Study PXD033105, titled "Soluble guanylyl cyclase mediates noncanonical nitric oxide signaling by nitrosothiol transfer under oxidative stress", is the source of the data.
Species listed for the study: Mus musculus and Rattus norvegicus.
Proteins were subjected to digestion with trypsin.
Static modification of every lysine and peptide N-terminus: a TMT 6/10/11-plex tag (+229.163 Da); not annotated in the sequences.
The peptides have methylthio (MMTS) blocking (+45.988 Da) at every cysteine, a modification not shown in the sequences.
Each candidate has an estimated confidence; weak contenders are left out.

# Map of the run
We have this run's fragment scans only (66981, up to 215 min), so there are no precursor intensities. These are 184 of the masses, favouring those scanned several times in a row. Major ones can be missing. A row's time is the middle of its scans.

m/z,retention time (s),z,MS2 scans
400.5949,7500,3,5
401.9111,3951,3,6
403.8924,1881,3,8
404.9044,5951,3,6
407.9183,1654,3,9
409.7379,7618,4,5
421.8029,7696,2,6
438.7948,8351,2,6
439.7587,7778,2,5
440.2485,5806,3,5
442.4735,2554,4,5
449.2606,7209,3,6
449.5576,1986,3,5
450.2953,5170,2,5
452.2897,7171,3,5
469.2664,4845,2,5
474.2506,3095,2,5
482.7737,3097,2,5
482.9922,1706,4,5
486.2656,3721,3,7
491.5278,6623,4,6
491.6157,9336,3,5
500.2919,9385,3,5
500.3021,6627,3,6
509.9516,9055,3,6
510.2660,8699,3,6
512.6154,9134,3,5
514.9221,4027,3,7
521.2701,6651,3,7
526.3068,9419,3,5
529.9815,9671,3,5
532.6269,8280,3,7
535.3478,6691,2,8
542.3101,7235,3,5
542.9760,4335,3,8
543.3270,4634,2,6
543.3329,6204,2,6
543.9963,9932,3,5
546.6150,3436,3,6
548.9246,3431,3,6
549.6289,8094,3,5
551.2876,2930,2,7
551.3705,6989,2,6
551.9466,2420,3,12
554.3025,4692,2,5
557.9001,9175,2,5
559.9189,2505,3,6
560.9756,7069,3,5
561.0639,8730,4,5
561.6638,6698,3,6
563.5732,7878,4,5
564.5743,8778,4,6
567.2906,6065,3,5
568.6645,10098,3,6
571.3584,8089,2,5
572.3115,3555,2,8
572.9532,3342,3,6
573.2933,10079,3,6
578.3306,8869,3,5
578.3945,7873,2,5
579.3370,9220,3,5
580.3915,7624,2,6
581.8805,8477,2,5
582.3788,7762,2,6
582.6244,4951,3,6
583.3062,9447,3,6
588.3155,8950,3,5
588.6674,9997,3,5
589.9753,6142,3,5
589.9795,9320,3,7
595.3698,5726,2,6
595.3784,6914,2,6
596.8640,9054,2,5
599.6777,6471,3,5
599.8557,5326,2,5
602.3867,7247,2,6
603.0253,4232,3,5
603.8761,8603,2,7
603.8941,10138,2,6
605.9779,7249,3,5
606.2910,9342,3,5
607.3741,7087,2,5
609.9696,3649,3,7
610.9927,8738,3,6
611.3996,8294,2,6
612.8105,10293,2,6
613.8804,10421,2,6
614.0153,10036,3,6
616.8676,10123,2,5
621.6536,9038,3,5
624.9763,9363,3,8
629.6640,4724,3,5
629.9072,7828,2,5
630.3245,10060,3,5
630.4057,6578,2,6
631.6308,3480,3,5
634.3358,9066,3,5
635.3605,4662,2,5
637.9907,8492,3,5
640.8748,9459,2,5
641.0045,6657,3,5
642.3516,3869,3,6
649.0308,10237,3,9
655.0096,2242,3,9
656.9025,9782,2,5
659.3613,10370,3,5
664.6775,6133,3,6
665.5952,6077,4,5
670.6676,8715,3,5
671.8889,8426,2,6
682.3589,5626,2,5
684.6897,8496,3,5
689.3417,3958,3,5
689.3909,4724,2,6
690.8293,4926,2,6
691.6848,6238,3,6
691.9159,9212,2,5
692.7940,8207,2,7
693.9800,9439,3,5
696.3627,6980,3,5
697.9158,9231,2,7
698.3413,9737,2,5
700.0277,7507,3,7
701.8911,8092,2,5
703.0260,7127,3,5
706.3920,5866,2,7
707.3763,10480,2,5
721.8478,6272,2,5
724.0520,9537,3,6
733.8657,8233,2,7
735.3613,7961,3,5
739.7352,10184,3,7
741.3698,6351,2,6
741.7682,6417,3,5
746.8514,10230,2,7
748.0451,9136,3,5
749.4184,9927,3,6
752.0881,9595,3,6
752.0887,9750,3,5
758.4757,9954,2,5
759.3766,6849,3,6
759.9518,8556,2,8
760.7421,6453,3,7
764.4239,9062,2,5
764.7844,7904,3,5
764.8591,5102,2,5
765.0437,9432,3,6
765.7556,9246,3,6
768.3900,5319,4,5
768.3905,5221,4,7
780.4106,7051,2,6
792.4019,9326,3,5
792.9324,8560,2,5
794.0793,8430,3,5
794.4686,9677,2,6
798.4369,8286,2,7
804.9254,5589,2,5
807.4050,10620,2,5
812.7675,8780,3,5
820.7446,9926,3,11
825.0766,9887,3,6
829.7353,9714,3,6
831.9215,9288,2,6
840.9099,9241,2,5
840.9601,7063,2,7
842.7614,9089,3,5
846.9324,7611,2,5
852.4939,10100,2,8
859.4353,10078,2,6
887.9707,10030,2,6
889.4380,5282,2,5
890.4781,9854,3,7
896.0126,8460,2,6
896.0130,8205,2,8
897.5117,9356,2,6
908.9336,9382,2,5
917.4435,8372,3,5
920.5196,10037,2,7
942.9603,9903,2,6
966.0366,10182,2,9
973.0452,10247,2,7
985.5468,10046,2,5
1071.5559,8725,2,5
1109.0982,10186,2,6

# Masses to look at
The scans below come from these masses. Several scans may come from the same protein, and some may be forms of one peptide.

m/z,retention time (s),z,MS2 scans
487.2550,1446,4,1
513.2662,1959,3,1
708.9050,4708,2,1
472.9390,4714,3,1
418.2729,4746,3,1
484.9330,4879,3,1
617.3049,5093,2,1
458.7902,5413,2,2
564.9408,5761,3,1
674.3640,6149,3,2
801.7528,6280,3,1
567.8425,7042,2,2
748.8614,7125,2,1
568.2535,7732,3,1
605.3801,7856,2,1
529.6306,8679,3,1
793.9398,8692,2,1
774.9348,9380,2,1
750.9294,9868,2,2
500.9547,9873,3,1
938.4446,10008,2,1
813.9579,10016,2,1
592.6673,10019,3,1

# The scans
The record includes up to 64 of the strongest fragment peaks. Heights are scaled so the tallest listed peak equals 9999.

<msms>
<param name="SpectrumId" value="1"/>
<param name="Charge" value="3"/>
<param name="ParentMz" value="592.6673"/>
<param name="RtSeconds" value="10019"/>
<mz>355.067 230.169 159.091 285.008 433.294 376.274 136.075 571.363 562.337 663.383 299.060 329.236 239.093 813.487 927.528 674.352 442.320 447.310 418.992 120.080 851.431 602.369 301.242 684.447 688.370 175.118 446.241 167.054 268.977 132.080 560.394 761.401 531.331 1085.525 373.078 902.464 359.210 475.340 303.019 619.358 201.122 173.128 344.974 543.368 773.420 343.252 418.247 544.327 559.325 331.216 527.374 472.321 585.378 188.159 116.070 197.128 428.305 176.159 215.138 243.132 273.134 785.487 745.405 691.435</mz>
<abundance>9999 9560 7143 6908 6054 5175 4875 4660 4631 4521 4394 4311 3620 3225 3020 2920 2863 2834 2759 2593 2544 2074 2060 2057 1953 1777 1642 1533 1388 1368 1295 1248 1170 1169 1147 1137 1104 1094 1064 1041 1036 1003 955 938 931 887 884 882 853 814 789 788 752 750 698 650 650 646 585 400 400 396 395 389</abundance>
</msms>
Peak assignments: y1+ +K (376.27); y2+ +G (433.29); y3+ +E (562.34); y4+ +T (663.38); b1+ +V (329.24); b2+ +I (442.32); b3+ +E (571.36); b4+ +L (684.45); b5+ +E (813.49); b6+ +N (927.53); y3-H2O+ (544.33); a1+ (301.24); a3+ (543.37); a5+ (785.49); Imm-W (159.09); whole tag (230.17)
Possible identities: {"VIELENWTEGK": 0.99}
Protein: Ethylmalonyl-CoA decarboxylase (Echdc1, Q6AYG5, Rattus norvegicus)

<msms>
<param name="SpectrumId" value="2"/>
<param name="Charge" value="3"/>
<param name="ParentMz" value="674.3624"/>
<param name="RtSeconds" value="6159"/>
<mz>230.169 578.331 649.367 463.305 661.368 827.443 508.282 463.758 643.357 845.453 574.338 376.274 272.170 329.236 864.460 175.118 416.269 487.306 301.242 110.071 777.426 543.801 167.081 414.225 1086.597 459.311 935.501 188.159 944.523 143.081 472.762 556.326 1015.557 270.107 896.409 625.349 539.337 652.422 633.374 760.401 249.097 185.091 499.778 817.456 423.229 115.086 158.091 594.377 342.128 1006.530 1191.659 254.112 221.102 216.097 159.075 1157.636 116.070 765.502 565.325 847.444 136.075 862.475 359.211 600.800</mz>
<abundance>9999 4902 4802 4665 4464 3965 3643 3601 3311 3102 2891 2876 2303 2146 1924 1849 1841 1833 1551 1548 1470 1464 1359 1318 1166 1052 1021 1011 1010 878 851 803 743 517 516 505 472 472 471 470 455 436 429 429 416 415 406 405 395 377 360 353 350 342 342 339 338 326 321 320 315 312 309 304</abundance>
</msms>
Peak assignments: y1+ +K (376.27); y2+ +S (463.31); y3+ +D (578.33); y4+ +A (649.37); y5+ +Q (777.43); y6+ +S (864.46); y7+ +A (935.50); y8+ +A (1006.53); b1+ +V (329.24); b2+ +S (416.27); b3+ +A (487.31); b4+ +S (574.34); b5+ +S (661.37); b7+ +PS (845.45); b8+ +V (944.52); b9+ +A (1015.56); b10+ +A (1086.60); b11+ +A (1157.64); y5-NH3+ (760.40); b4-H2O+ (556.33); b5-H2O+ (643.36); b7-H2O+ (827.44); a1+ (301.24); a3+ (459.31); a5+ (633.37); a7+ (817.46); internal-AA-CO (115.09); internal-AA (143.08); internal-SA (159.08); internal-SP-H2O (167.08); internal-SP (185.09); internal-SQ (216.10); whole tag (230.17)
Possible identities: {"VSASSPSVAAASQADSK": 0.99}
Protein: Glucocorticoid receptor (Nr3c1, P06536, Rattus norvegicus)

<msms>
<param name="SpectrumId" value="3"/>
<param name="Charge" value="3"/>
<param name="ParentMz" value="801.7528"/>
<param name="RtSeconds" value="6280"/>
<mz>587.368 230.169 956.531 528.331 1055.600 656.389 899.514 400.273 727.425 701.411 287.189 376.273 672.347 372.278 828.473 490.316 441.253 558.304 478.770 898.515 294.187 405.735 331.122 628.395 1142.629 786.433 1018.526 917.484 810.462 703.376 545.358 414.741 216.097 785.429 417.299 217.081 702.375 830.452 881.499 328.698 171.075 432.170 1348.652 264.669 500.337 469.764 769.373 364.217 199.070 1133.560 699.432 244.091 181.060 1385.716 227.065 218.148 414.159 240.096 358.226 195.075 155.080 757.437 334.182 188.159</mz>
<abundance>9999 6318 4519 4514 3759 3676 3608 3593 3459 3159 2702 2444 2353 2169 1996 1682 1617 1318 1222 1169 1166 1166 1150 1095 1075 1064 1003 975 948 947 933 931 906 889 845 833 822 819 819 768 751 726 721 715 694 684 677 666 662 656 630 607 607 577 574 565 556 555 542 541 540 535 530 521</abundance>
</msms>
Peak assignments: y1+ +K (376.27); y2+ +N (490.32); y3+ +P (587.37); y3++ (294.19); y4+ +N (701.41); y5+ +E (830.45); y6+ +S (917.48); y7+ +T (1018.53); y8+ +D (1133.56); y10+ +SQ (1348.65); b1+ +G (287.19); b2+ +I (400.27); b3+ +Q (528.33); b4+ +Q (656.39); b5+ +A (727.43); b6+ +T (828.47); b7+ +A (899.51); b8+ +G (956.53); b9+ +V (1055.60); b10+ +S (1142.63); b12+ +QD (1385.72); b6-H2O+ (810.46); b7-H2O+ (881.50); a2+ (372.28); a3+ (500.34); a4+ (628.40); a5+ (699.43); internal-DT-H2O (199.07); internal-SQ (216.10); internal-DT (217.08); internal-QD (244.09); internal-SQD (331.12); internal-SQDT (432.17); whole tag (230.17)
Possible identities: {"GIQQATAGVSQDTSENPNK": 0.99}
Protein: Glucocorticoid receptor (Nr3c1, P06536, Rattus norvegicus)

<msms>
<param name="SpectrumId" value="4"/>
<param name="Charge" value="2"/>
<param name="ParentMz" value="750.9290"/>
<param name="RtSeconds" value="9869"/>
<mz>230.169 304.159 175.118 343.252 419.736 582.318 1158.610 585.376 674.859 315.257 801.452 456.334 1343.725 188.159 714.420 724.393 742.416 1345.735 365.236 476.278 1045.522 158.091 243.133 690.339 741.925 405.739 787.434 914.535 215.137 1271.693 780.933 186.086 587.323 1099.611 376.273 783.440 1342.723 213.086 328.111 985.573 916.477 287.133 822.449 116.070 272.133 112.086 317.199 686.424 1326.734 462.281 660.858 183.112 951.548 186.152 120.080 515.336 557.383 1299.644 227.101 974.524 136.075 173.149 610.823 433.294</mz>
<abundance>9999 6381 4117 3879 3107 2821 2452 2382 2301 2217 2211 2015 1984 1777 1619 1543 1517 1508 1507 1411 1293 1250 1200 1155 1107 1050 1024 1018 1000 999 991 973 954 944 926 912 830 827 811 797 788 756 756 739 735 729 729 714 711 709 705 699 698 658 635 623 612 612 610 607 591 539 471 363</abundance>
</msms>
Peak assignments: y1+ +R (175.12); y5+ (587.32); y7+ +SI (787.43); y8+ +E (916.48); y9+ +E (1045.52); y10+ +L (1158.61); b1+ +L (343.25); b2+ +L (456.33); b3+ +E (585.38); b4+ +E (714.42); b5+ +S (801.45); b6+ +I (914.54); b7+ +A (985.57); b8+ +N (1099.61); b10+ +LN (1326.73); y1-NH3+ (158.09); y2-NH3+ (272.13); b5-H2O+ (783.44); a1+ (315.26); a3+ (557.38); a4+ (686.42); prec-H2O++ (741.93); prec-NH3++ (742.42); Imm-R-NH3 (112.09); whole tag (230.17)
Possible identities: {"LLEESIANLNR": 0.99}
Protein: Glucocorticoid receptor (Nr3c1, P06536, Rattus norvegicus)

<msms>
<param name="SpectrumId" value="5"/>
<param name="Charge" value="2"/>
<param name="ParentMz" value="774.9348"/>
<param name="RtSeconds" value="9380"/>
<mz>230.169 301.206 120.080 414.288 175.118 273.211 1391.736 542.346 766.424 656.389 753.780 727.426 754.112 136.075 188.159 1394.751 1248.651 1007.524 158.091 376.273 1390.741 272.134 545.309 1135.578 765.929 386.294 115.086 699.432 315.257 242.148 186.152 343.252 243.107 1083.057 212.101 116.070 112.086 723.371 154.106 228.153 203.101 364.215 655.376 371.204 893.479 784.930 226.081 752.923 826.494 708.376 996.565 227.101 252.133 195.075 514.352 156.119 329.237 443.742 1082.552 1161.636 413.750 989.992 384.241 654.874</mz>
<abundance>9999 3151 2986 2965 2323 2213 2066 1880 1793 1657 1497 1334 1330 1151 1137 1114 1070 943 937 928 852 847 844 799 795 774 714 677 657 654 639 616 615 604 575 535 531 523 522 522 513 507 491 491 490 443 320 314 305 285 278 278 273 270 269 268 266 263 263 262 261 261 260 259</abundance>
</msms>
Peak assignments: y1+ +R (175.12); y6+ (723.37); y8+ +AV (893.48); y9+ +N (1007.52); y10+ +Q (1135.58); y11+ +L (1248.65); b1+ +A (301.21); b2+ +L (414.29); b3+ +Q (542.35); b4+ +N (656.39); b5+ +A (727.43); b6+ +V (826.49); b9+ +STF (1161.64); y1-NH3+ (158.09); y2-NH3+ (272.13); y3-NH3+ (371.20); b8-H2O+ (996.57); a1+ (273.21); a2+ (386.29); a3+ (514.35); a5+ (699.43); prec-H2O++ (765.93); prec-NH3++ (766.42); internal-LQ (242.15); internal-QN (243.11); Imm-R-NH3 (112.09); Imm-F (120.08); whole tag (230.17)
Possible identities: {"ALQNAVSTFVNR": 0.99}
Protein: Hepatocyte growth factor-regulated tyrosine kinase substrate (Hgs, Q9JJ50, Rattus norvegicus)

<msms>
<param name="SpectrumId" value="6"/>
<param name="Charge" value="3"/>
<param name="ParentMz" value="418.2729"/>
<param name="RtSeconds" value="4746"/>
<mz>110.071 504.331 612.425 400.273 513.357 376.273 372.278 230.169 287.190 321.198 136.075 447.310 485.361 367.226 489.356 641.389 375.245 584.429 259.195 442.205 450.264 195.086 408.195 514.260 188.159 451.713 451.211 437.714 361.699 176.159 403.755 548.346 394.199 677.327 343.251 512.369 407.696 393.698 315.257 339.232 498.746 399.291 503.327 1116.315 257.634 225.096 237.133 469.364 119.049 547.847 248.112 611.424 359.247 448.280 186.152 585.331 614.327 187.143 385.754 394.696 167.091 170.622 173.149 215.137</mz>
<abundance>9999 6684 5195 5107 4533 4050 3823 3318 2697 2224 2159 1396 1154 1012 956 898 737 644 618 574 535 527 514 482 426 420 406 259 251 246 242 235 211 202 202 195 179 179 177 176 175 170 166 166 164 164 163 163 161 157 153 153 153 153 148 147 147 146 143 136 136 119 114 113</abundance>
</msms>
Peak assignments: y1+ +K (376.27); y2+ +A (447.31); y3+ +G (504.33); y4+ +H (641.39); y4++ (321.20); b1+ +G (287.19); b2+ +L (400.27); b3+ +I (513.36); b4+ +V (612.43); b5++ +H (375.25); b6++ +G (403.76); y1-NH3+ (359.25); a1+ (259.20); a2+ (372.28); a3+ (485.36); a4+ (584.43); internal-HG-CO (167.09); internal-HG (195.09); internal-VH (237.13); Imm-H (110.07); whole tag (230.17)
Possible identities: {"GLIVHGAK": 0.99}
Protein: Ethylmalonyl-CoA decarboxylase (Echdc1, Q6AYG5, Rattus norvegicus)

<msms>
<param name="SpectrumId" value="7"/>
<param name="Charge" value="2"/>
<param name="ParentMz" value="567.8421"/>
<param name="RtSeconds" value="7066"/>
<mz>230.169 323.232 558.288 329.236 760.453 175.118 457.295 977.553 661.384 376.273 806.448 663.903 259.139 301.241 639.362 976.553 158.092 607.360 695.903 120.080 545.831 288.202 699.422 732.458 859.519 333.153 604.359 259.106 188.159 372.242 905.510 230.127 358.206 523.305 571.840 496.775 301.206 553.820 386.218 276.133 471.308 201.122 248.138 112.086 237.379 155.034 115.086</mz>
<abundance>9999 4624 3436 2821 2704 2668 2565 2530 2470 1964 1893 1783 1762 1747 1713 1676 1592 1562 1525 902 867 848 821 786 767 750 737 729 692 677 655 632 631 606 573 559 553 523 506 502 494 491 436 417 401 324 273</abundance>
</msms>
Peak assignments: y1+ +R (175.12); y7+ (806.45); b1+ +V (329.24); b2+ +Q (457.30); b3+ +F (604.36); b4+ +G (661.38); b5+ +V (760.45); b6+ +V (859.52); y1-NH3+ (158.09); y2-NH3+ (259.14); y3-NH3+ (358.21); a1+ (301.24); a5+ (732.46); internal-QFG (333.15); Imm-R-NH3 (112.09); Imm-F (120.08); whole tag (230.17)
Possible identities: {"VQFGVVTR": 0.99}
Protein: Hepatocyte growth factor-regulated tyrosine kinase substrate (Hgs, Q9JJ50, Rattus norvegicus)

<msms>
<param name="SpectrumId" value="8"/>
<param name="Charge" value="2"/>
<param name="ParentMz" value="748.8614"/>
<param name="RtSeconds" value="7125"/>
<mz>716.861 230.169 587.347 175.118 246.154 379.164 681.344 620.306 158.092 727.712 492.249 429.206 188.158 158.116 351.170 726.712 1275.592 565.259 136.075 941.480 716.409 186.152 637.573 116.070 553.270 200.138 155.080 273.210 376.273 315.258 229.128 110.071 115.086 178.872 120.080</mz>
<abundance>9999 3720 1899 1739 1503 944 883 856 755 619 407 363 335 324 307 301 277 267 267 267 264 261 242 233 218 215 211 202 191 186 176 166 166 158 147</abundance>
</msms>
Peak assignments: y1+ +R (175.12); y2+ +A (246.15); b1+ +C (379.16); b2+ +L (492.25); b3+ +Q (620.31); y1-NH3+ (158.09); y2-NH3+ (229.13); y9-CH4SO+ (941.48); a1+ (351.17); prec-CH4SO++ (716.86); whole tag (230.17)
Possible identities: {"CLQAGM[+15.9949]NLEAR": 0.99}
Protein: Glucocorticoid receptor (Nr3c1, P06536, Rattus norvegicus)

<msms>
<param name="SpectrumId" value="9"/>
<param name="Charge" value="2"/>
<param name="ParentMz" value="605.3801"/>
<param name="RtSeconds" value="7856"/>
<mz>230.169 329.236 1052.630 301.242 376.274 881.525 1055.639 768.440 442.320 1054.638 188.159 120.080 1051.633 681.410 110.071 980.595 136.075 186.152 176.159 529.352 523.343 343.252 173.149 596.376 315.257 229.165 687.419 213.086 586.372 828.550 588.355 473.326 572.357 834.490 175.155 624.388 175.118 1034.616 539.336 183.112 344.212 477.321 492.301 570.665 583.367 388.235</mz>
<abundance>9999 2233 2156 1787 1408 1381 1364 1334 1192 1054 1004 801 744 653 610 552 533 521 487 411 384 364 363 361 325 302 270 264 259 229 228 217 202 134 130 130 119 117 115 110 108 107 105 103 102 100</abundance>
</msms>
Peak assignments: y1+ +K (376.27); y2+ +F (523.34); y3+ +T (624.39); y4+ +G (681.41); y5+ +S (768.44); y6+ +L (881.53); b1+ +V (329.24); b2+ +L (442.32); b3+ +S (529.35); b4+ +G (586.37); b5+ +T (687.42); b6+ +F (834.49); a1+ (301.24); prec-H2O++ (596.38); Imm-F (120.08); whole tag (230.17)
Possible identities: {"VLSGTFK": 0.99}
Protein: Ethylmalonyl-CoA decarboxylase (Echdc1, Q6AYG5, Rattus norvegicus)

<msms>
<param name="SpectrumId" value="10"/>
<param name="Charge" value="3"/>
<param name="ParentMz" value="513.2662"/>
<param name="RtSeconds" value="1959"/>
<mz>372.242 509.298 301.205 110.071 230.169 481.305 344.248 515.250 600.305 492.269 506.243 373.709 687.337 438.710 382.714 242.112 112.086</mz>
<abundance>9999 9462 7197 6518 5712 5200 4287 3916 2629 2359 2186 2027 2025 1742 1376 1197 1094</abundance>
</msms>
Peak assignments: y6+ (600.31); y7+ +S (687.34); y11++ (515.25); b1+ +A (301.21); b2+ +A (372.24); b3+ +H (509.30); b6++ +PGT (382.71); y3-H2O+ (242.11); y11-H2O++ (506.24); b6-H2O++ (373.71); a2+ (344.25); a3+ (481.31); Imm-H (110.07); Imm-R-NH3 (112.09); whole tag (230.17)
Possible identities: {"AAHPGTSSPSRPGS": 0.90}
Protein: CDK5 regulatory subunit-associated protein 2 (Cdk5rap2, Q9JLH5, Rattus norvegicus)

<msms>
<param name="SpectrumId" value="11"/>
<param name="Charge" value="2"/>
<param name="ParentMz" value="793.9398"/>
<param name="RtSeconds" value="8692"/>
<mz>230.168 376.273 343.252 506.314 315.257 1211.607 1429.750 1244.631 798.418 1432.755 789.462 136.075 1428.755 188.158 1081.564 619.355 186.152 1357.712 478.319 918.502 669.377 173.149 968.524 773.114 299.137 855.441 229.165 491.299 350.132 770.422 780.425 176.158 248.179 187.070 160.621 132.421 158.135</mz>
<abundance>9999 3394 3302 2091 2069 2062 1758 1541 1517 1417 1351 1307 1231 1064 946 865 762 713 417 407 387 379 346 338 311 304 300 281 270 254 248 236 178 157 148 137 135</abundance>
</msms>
Peak assignments: y1+ +K (376.27); y2+ +D (491.30); y3+ +Q (619.36); y5+ +GL (789.46); y6+ +E (918.50); y7+ +Y (1081.56); y8+ +Y (1244.63); b1+ +L (343.25); b2+ +Y (506.31); b3+ +Y (669.38); b4+ +E (798.42); b5+ +G (855.44); b6+ +L (968.52); b8+ +QD (1211.61); a1+ (315.26); a2+ (478.32); a4+ (770.42); internal-EG (187.07); internal-YEG (350.13); Imm-Y (136.08); whole tag (230.17)
Possible identities: {"LYYEGLQDK": 0.99}
Protein: Hepatocyte growth factor-regulated tyrosine kinase substrate (Hgs, Q9JJ50, Rattus norvegicus)

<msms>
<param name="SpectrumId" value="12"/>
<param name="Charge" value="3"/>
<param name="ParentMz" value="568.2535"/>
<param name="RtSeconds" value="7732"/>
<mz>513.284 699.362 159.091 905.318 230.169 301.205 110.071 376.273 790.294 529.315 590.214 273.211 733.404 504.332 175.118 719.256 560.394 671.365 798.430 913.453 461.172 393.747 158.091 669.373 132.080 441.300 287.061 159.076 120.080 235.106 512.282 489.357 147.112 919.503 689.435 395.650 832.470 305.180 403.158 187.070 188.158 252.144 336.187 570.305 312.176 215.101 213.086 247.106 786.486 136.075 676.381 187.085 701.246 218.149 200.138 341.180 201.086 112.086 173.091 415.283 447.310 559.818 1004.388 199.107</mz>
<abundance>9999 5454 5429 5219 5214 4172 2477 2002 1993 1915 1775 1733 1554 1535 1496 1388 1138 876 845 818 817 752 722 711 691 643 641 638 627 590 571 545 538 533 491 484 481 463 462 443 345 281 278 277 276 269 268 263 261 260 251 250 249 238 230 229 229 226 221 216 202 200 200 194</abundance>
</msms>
Peak assignments: y1+ +R (175.12); y2+ +H (312.18); y3+ +C (461.17); y4+ +E (590.21); y5+ +E (719.26); y6+ +A (790.29); y6++ (395.65); y7+ +D (905.32); y8+ +V (1004.39); b1+ +A (301.21); b3+ +PD (513.28); b4+ +W (699.36); b5+ +V (798.43); b6+ +D (913.45); y1-NH3+ (158.09); y5-H2O+ (701.25); a1+ (273.21); a4+ (671.37); internal-DA-CO (159.08); internal-AE-CO (173.09); internal-DA (187.07); internal-AE (201.09); internal-PD (213.09); internal-VD (215.10); internal-CH (287.06); Imm-H (110.07); Imm-R-NH3 (112.09); Imm-W (159.09); whole tag (230.17)
Possible identities: {"APDWVDAEECHR": 0.99}
Protein: Hepatocyte growth factor-regulated tyrosine kinase substrate (Hgs, Q9JJ50, Rattus norvegicus)

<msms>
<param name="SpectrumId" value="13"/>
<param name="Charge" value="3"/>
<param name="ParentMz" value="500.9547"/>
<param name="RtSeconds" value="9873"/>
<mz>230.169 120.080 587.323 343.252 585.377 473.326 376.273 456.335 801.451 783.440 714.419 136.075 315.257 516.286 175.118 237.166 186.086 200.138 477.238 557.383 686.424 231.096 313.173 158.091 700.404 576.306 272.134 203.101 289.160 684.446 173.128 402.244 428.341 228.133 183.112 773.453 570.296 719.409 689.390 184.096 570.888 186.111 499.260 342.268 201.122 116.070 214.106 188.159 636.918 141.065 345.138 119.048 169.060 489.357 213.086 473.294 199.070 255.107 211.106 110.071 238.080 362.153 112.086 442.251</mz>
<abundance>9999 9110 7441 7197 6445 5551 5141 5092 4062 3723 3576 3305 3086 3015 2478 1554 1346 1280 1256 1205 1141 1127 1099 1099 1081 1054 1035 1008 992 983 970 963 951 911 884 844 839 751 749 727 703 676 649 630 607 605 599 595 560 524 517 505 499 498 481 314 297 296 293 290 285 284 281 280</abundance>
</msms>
Same neutral mass as scan 4, in a different charge state and at about the same time. The peaks in common include that scan's b1+, b2+, b3+, b4+, b5+, y1+ and y5+.
Peak assignments: y1+ +R (175.12); y2+ +N (289.16); y3+ +L (402.24); y4+ +N (516.29); y5+ +A (587.32); y6+ +I (700.40); b1+ +L (343.25); b2+ +L (456.34); b3+ +E (585.38); b4+ +E (714.42); b5+ +S (801.45); y1-NH3+ (158.09); y2-NH3+ (272.13); y4-NH3+ (499.26); y5-NH3+ (570.30); b5-H2O+ (783.44); a1+ (315.26); a2+ (428.34); a3+ (557.38); a4+ (686.42); a5+ (773.45); internal-SI-CO (173.13); internal-SI-H2O (183.11); internal-AN (186.09); internal-NL-CO (200.14); internal-SI (201.12); internal-NL (228.13); Imm-R-NH3 (112.09); whole tag (230.17)
Possible identities: {"LLEESIANLNR": 0.99}
Protein: Glucocorticoid receptor (Nr3c1, P06536, Rattus norvegicus)

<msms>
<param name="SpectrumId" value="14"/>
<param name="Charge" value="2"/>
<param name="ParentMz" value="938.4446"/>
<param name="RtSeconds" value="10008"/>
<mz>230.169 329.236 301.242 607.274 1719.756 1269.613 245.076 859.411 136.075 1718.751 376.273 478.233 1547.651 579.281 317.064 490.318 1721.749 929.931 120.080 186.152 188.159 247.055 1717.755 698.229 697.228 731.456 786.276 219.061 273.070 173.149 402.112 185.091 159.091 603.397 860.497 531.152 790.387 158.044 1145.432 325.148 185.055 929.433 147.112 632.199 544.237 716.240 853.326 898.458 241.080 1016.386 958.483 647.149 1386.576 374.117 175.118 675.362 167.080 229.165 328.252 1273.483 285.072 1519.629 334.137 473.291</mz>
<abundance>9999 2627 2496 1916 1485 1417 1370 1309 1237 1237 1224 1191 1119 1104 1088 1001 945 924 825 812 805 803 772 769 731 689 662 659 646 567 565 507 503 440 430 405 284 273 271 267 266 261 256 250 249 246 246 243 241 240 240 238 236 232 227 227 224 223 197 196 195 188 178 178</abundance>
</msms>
Peak assignments: y1+ +K (376.27); y2+ +N (490.32); y3+ +L (603.40); y4+ +Q (731.46); y5+ +E (860.50); y8+ +PCY (1269.61); y10+ +CE (1547.65); b1+ +V (329.24); b2+ +C (478.23); b3+ +E (607.27); b5+ +PC (853.33); b6+ +Y (1016.39); b7+ +E (1145.43); b8+ +Q (1273.48); b9+ +L (1386.58); y2-NH3+ (473.29); a1+ (301.24); a3+ (579.28); prec-H2O++ (929.43); prec-NH3++ (929.93); Imm-Y (136.08); whole tag (230.17)
Possible identities: {"VCEPCYEQLNK": 0.99}
Protein: Hepatocyte growth factor-regulated tyrosine kinase substrate (Hgs, Q9JJ50, Rattus norvegicus)

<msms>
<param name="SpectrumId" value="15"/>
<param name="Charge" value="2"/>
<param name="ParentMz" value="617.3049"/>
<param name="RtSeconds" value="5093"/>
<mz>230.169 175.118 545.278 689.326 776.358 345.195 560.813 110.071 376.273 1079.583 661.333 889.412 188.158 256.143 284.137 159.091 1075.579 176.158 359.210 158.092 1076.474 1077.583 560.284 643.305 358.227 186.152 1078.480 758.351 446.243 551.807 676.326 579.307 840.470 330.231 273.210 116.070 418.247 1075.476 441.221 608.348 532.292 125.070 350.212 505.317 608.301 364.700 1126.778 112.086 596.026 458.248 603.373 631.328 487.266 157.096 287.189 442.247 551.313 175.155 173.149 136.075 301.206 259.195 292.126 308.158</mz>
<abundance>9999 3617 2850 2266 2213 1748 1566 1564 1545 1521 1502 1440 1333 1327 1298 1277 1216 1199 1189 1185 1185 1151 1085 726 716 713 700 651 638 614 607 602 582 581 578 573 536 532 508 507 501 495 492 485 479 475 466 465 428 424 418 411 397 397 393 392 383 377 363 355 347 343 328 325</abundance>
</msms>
Peak assignments: y1+ +R (175.12); y3+ +PW (458.25); y4+ +S (545.28); y7+ +TNE (889.41); b1+ +D (345.20); b2+ +T (446.24); b3+ +N (560.28); b4+ +E (689.33); b5+ +S (776.36); y1-NH3+ (158.09); y3-NH3+ (441.22); b5-H2O+ (758.35); a2+ (418.25); a3+ (532.29); a4+ (661.33); prec-H2O++ (608.30); Imm-R-NH3 (112.09); Imm-W (159.09); whole tag (230.17)
Possible identities: {"DTNESPWR": 0.99}
Protein: Glucocorticoid receptor (Nr3c1, P06536, Rattus norvegicus)

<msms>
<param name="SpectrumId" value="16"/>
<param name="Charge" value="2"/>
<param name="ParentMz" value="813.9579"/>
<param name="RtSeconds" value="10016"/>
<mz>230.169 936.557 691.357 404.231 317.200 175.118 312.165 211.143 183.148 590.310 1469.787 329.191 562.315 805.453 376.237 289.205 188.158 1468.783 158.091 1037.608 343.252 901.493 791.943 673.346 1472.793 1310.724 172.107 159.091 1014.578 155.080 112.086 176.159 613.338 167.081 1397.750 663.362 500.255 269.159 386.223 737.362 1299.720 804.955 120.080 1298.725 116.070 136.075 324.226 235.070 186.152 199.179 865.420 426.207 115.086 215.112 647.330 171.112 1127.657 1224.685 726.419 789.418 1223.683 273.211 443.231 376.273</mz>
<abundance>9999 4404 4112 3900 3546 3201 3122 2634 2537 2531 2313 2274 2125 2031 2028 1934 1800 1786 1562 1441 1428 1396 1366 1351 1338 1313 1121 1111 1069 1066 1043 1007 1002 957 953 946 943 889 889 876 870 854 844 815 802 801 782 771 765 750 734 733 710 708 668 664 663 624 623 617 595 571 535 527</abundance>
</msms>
Peak assignments: y1+ +R (175.12); y3+ +PG (329.19); y4+ +N (443.23); y5+ +G (500.26); y6+ +L (613.34); y7+ +L (726.42); y9+ +PL (936.56); y10+ +T (1037.61); y11+ +W (1223.68); y12+ +S (1310.72); b1+ +S (317.20); b2+ +S (404.23); b3+ +W (590.31); b4+ +T (691.36); b6+ +PL (901.49); b7+ +L (1014.58); b8+ +L (1127.66); b10+ +GN (1298.73); y1-NH3+ (158.09); y2-NH3+ (215.11); y3-NH3+ (312.17); y4-NH3+ (426.21); b2-H2O+ (386.22); b4-H2O+ (673.35); a1+ (289.21); a2+ (376.24); a3+ (562.32); a4+ (663.36); prec-H2O++ (804.96); internal-PG (155.08); internal-LG (171.11); internal-PL-CO (183.15); internal-PL (211.14); internal-PLL (324.23); Imm-R-NH3 (112.09); Imm-W (159.09); whole tag (230.17); y11+ iso1 (1224.69); b10+ iso1 (1299.72)
Possible identities: {"SSWTPLLLGNPGR": 0.99}
Protein: 11-beta-hydroxysteroid dehydrogenase 1 (Hsd11b1, P16232, Rattus norvegicus)

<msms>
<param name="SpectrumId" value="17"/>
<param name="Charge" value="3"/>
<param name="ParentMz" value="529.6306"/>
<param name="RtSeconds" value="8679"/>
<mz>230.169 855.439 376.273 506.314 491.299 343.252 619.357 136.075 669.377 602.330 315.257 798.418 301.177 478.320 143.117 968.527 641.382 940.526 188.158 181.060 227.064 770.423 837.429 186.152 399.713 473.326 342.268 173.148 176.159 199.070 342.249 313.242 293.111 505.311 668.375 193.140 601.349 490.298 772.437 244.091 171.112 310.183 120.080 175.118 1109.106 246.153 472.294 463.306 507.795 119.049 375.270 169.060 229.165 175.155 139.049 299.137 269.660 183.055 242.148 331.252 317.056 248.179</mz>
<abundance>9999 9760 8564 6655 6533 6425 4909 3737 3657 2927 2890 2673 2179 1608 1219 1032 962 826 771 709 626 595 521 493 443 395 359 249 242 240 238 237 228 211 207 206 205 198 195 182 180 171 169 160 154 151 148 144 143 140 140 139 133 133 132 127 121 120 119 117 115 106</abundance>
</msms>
Same neutral mass as scan 11, at another charge and at about the same time. The peaks in common include that scan's b2+, b3+, b4+, b5+, b6+, y1+, y2+ and y3+.
Peak assignments: y1+ +K (376.27); y2+ +D (491.30); y2++ (246.15); y3+ +Q (619.36); y3++ (310.18); b1+ +L (343.25); b2+ +Y (506.31); b3+ +Y (669.38); b4+ +E (798.42); b5+ +G (855.44); b6+ +L (968.53); y3-H2O+ (601.35); y3-NH3+ (602.33); y3-H2O++ (301.18); y5-NH3+ (772.44); b5-H2O+ (837.43); a1+ (315.26); a2+ (478.32); a3+ (641.38); a4+ (770.42); a6+ (940.53); internal-GL-CO (143.12); internal-GL (171.11); internal-LQ (242.15); internal-QD (244.09); internal-YE (293.11); Imm-Y (136.08); whole tag (230.17)
Possible identities: {"LYYEGLQDK": 0.99}
Protein: Hepatocyte growth factor-regulated tyrosine kinase substrate (Hgs, Q9JJ50, Rattus norvegicus)

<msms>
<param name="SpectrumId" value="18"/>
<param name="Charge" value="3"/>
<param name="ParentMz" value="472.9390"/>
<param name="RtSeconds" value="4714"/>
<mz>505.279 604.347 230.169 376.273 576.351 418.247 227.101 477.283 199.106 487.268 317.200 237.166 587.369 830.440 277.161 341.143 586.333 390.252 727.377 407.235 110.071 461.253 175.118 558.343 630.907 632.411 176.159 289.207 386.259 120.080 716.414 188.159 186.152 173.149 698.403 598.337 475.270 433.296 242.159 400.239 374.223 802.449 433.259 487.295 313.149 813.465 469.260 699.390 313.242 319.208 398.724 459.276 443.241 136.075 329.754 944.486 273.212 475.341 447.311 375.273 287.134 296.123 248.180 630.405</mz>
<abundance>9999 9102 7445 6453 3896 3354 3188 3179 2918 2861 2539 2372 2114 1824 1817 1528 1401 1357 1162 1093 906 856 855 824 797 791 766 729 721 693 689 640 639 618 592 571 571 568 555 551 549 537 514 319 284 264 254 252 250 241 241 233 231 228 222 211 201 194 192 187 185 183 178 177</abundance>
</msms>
Peak assignments: y1+ +K (376.27); y2++ +P (237.17); y3+ +N (587.37); y4+ +E (716.41); y5+ +P (813.47); y5++ (407.24); b1+ +S (317.20); b2+ +T (418.25); b3+ +S (505.28); b4+ +V (604.35); b6+ +PE (830.44); b7+ +N (944.49); y4-H2O+ (698.40); y4-NH3+ (699.39); y5-NH3++ (398.72); b2-H2O+ (400.24); b3-H2O+ (487.27); b4-H2O+ (586.33); a1+ (289.21); a2+ (390.25); a3+ (477.28); a4+ (576.35); a6+ (802.45); internal-PE-CO (199.11); internal-PE (227.10); internal-PEN (341.14); whole tag (230.17)
Possible identities: {"STSVPENPK": 0.99}
Protein: Glucocorticoid receptor (Nr3c1, P06536, Rattus norvegicus)

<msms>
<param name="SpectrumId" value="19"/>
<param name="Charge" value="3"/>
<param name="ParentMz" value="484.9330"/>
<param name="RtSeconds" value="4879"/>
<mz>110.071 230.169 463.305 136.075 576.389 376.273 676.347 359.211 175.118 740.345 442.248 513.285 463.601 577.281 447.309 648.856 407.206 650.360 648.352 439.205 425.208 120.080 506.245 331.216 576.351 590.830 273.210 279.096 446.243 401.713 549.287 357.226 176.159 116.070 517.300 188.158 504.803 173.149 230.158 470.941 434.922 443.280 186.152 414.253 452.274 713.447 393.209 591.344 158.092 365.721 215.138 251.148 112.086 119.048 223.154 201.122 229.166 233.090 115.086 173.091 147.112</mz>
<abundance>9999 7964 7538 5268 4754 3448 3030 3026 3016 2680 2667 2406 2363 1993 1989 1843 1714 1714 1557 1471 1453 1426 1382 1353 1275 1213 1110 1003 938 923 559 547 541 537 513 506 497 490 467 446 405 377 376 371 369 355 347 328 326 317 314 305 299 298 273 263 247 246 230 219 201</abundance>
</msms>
Peak assignments: y1+ +K (376.27); y2+ +S (463.31); y3+ +L (576.39); y4+ +H (713.45); y4++ (357.23); b1+ +E (359.21); b2+ +M[+15.9949] (506.25); b3+ +A (577.28); b4+ +Y (740.35); b5++ +H (439.21); y2-H2O++ (223.15); b2-CH4SO+ (442.25); b3-CH4SO+ (513.29); b4-CH4SO+ (676.35); a1+ (331.22); a3+ (549.29); prec-CH4SO+++ (463.60); internal-LS (201.12); internal-HL (251.15); Imm-H (110.07); Imm-Y (136.08); whole tag (230.17)
Possible identities: {"EM[+15.9949]AYHLSK": 0.99}
Protein: 11-beta-hydroxysteroid dehydrogenase 1 (Hsd11b1, P16232, Rattus norvegicus)

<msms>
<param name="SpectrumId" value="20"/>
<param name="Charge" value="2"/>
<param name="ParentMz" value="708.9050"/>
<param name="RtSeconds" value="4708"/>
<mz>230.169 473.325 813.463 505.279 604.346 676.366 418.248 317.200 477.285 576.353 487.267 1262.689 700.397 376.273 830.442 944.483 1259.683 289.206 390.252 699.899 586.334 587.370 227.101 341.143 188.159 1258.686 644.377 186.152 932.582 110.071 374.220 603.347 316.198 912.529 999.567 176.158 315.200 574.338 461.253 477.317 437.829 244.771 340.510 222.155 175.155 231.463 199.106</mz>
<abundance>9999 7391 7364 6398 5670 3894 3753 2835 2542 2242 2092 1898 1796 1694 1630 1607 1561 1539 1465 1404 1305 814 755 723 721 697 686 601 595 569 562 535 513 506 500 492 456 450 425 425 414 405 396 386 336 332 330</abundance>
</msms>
The same neutral mass as scan 18, in a different charge state and at about the same time. The peaks in common include scan 18's b2+, b3+, b4+, b6+, b7+, y1+, y3+ and y5+.
Peak assignments: y1+ +K (376.27); y2+ +P (473.33); y3+ +N (587.37); y5+ +PE (813.46); y6+ +V (912.53); y7+ +S (999.57); b1+ +S (317.20); b2+ +T (418.25); b3+ +S (505.28); b4+ +V (604.35); b6+ +PE (830.44); b7+ +N (944.48); b3-H2O+ (487.27); b4-H2O+ (586.33); a1+ (289.21); a2+ (390.25); a3+ (477.29); a4+ (576.35); prec-H2O++ (699.90); prec-NH3++ (700.40); internal-PE-CO (199.11); internal-PE (227.10); internal-PEN (341.14); whole tag (230.17)
Possible identities: {"STSVPENPK": 0.99}
Protein: Glucocorticoid receptor (Nr3c1, P06536, Rattus norvegicus)

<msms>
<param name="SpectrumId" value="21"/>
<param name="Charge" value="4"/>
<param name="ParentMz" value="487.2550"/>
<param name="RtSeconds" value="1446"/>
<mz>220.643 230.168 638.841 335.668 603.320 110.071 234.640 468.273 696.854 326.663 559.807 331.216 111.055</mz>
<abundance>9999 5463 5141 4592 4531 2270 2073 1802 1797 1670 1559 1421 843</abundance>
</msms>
Peak assignments: y7++ (559.81); y8++ +S (603.32); y9++ +A (638.84); b1+ +T (331.22); b2+ +H (468.27); b2++ (234.64); b4++ +SD (335.67); b4-H2O++ (326.66); Imm-H (110.07); whole tag (230.17)
Possible identities: {"THSDASSEQQNRK": 0.90}
Protein: Glucocorticoid receptor (Nr3c1, P06536, Rattus norvegicus)

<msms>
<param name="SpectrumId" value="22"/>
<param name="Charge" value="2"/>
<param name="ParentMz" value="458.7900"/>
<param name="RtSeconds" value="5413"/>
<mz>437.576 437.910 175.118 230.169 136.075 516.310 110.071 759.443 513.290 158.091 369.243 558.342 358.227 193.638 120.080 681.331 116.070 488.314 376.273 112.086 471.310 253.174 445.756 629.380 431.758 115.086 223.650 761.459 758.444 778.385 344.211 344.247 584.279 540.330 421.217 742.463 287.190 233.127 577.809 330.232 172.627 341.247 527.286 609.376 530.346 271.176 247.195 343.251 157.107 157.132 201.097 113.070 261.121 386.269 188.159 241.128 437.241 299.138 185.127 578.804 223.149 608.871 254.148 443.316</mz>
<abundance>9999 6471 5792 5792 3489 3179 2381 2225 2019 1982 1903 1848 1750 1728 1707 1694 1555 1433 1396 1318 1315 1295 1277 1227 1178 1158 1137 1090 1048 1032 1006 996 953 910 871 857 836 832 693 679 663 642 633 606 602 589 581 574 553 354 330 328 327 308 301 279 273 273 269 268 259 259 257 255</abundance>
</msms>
Peak assignments: y1+ +R (175.12); b1+ +G (287.19); b2+ +A (358.23); b3+ +L (471.31); b4+ +S (558.34); b5+ +A (629.38); b6+ +L (742.46); y1-H2O+ (157.11); y1-NH3+ (158.09); y2-NH3+ (271.18); b4-H2O+ (540.33); a2+ (330.23); a3+ (443.32); a4+ (530.35); Imm-R-NH3 (112.09); whole tag (230.17)
Possible identities: {"GALSALR": 0.95}
Protein: Hepatocyte growth factor-regulated tyrosine kinase substrate (Hgs, Q9JJ50, Rattus norvegicus)

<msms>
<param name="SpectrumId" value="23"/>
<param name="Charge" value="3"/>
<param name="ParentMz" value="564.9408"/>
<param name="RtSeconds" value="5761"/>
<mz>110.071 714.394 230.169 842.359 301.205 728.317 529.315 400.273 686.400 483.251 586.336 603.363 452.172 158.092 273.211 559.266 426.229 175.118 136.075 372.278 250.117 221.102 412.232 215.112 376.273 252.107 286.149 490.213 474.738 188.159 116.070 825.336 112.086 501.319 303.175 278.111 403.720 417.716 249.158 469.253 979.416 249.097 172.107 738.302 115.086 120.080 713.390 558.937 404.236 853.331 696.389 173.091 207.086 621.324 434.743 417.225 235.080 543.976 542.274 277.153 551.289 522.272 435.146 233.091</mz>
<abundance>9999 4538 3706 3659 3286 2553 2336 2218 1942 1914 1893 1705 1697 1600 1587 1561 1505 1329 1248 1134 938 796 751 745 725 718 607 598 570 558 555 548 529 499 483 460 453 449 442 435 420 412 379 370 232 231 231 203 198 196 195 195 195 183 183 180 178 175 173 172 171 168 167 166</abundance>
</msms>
Peak assignments: y1+ +R (175.12); y3+ +AG (303.18); y4+ +C (452.17); y6+ +YL (728.32); y7+ +N (842.36); y8+ +H (979.42); y8++ (490.21); b1+ +A (301.21); b2+ +V (400.27); b3+ +E (529.32); b4+ +G (586.34); b5+ +Q (714.39); b6++ +H (426.23); b7++ +N (483.25); b9++ +YL (621.32); y1-NH3+ (158.09); y2-NH3+ (215.11); y3-NH3+ (286.15); y4-NH3+ (435.15); y7-NH3+ (825.34); b5-H2O+ (696.39); b6-H2O++ (417.23); b6-NH3++ (417.72); b7-NH3++ (474.74); a1+ (273.21); a2+ (372.28); a3+ (501.32); a5+ (686.40); prec-H2O+++ (558.94); prec-NH3+++ (559.27); internal-YL-CO (249.16); internal-NY-CO (250.12); internal-HN (252.11); internal-YL (277.15); internal-NY (278.11); Imm-H (110.07); Imm-R-NH3 (112.09); Imm-Y (136.08); whole tag (230.17)
Possible identities: {"AVEGQHNYLCAGR": 0.99}
Protein: Glucocorticoid receptor (Nr3c1, P06536, Rattus norvegicus) (or a close relative)

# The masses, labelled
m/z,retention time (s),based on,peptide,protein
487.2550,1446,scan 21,THSDASSEQQNRK,Nr3c1
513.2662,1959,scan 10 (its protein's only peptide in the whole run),AAHPGTSSPSRPGS,Cdk5rap2 (rests on one peptide)
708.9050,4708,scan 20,STSVPENPK,Nr3c1
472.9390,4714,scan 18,STSVPENPK,Nr3c1
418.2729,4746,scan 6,GLIVHGAK,Echdc1
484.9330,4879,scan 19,EM[+15.9949]AYHLSK,Hsd11b1
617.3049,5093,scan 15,DTNESPWR,Nr3c1
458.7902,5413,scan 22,GALSALR,Hgs
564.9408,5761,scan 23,AVEGQHNYLCAGR,Nr3c1 (or a close relative)
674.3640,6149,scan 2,VSASSPSVAAASQADSK,Nr3c1
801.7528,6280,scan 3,GIQQATAGVSQDTSENPNK,Nr3c1
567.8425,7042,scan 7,VQFGVVTR,Hgs
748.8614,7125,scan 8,CLQAGM[+15.9949]NLEAR,Nr3c1
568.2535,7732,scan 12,APDWVDAEECHR,Hgs
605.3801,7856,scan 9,VLSGTFK,Echdc1
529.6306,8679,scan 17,LYYEGLQDK,Hgs
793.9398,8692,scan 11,LYYEGLQDK,Hgs
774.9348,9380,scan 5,ALQNAVSTFVNR,Hgs
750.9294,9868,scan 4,LLEESIANLNR,Nr3c1
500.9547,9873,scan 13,LLEESIANLNR,Nr3c1
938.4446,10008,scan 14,VCEPCYEQLNK,Hgs
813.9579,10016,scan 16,SSWTPLLLGNPGR,Hsd11b1
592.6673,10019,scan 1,VIELENWTEGK,Echdc1

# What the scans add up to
- Scans 1, 6 and 9: 3 peptides of Ethylmalonyl-CoA decarboxylase (Echdc1, Q6AYG5, Rattus norvegicus). These scans cover residues 82-100 and 203-209 of its 299 residues.
- Scans 2, 3, 4, 8, 13, 15, 18, 20, 21 and 23: 8 peptides of Glucocorticoid receptor (Nr3c1, P06536, Rattus norvegicus). These scans cover residues 42-58, 142-161, 180-192, 228-235, 467-479, 500-510 and 518-536 of its 795 residues. 1 of the peptides could also come from a close relative.
- Scans 5, 7, 11, 12, 14, 17 and 22: 6 peptides of Hepatocyte growth factor-regulated tyrosine kinase substrate (Hgs, Q9JJ50, Rattus norvegicus). These scans cover residues 157-168, 171-178, 211-221, 410-421, 464-472 and 481-487 of its 776 residues.
- Scans 16 and 19: 2 peptides of 11-beta-hydroxysteroid dehydrogenase 1 (Hsd11b1, P16232, Rattus norvegicus). These scans cover residues 45-52 and 257-269 of its 288 residues.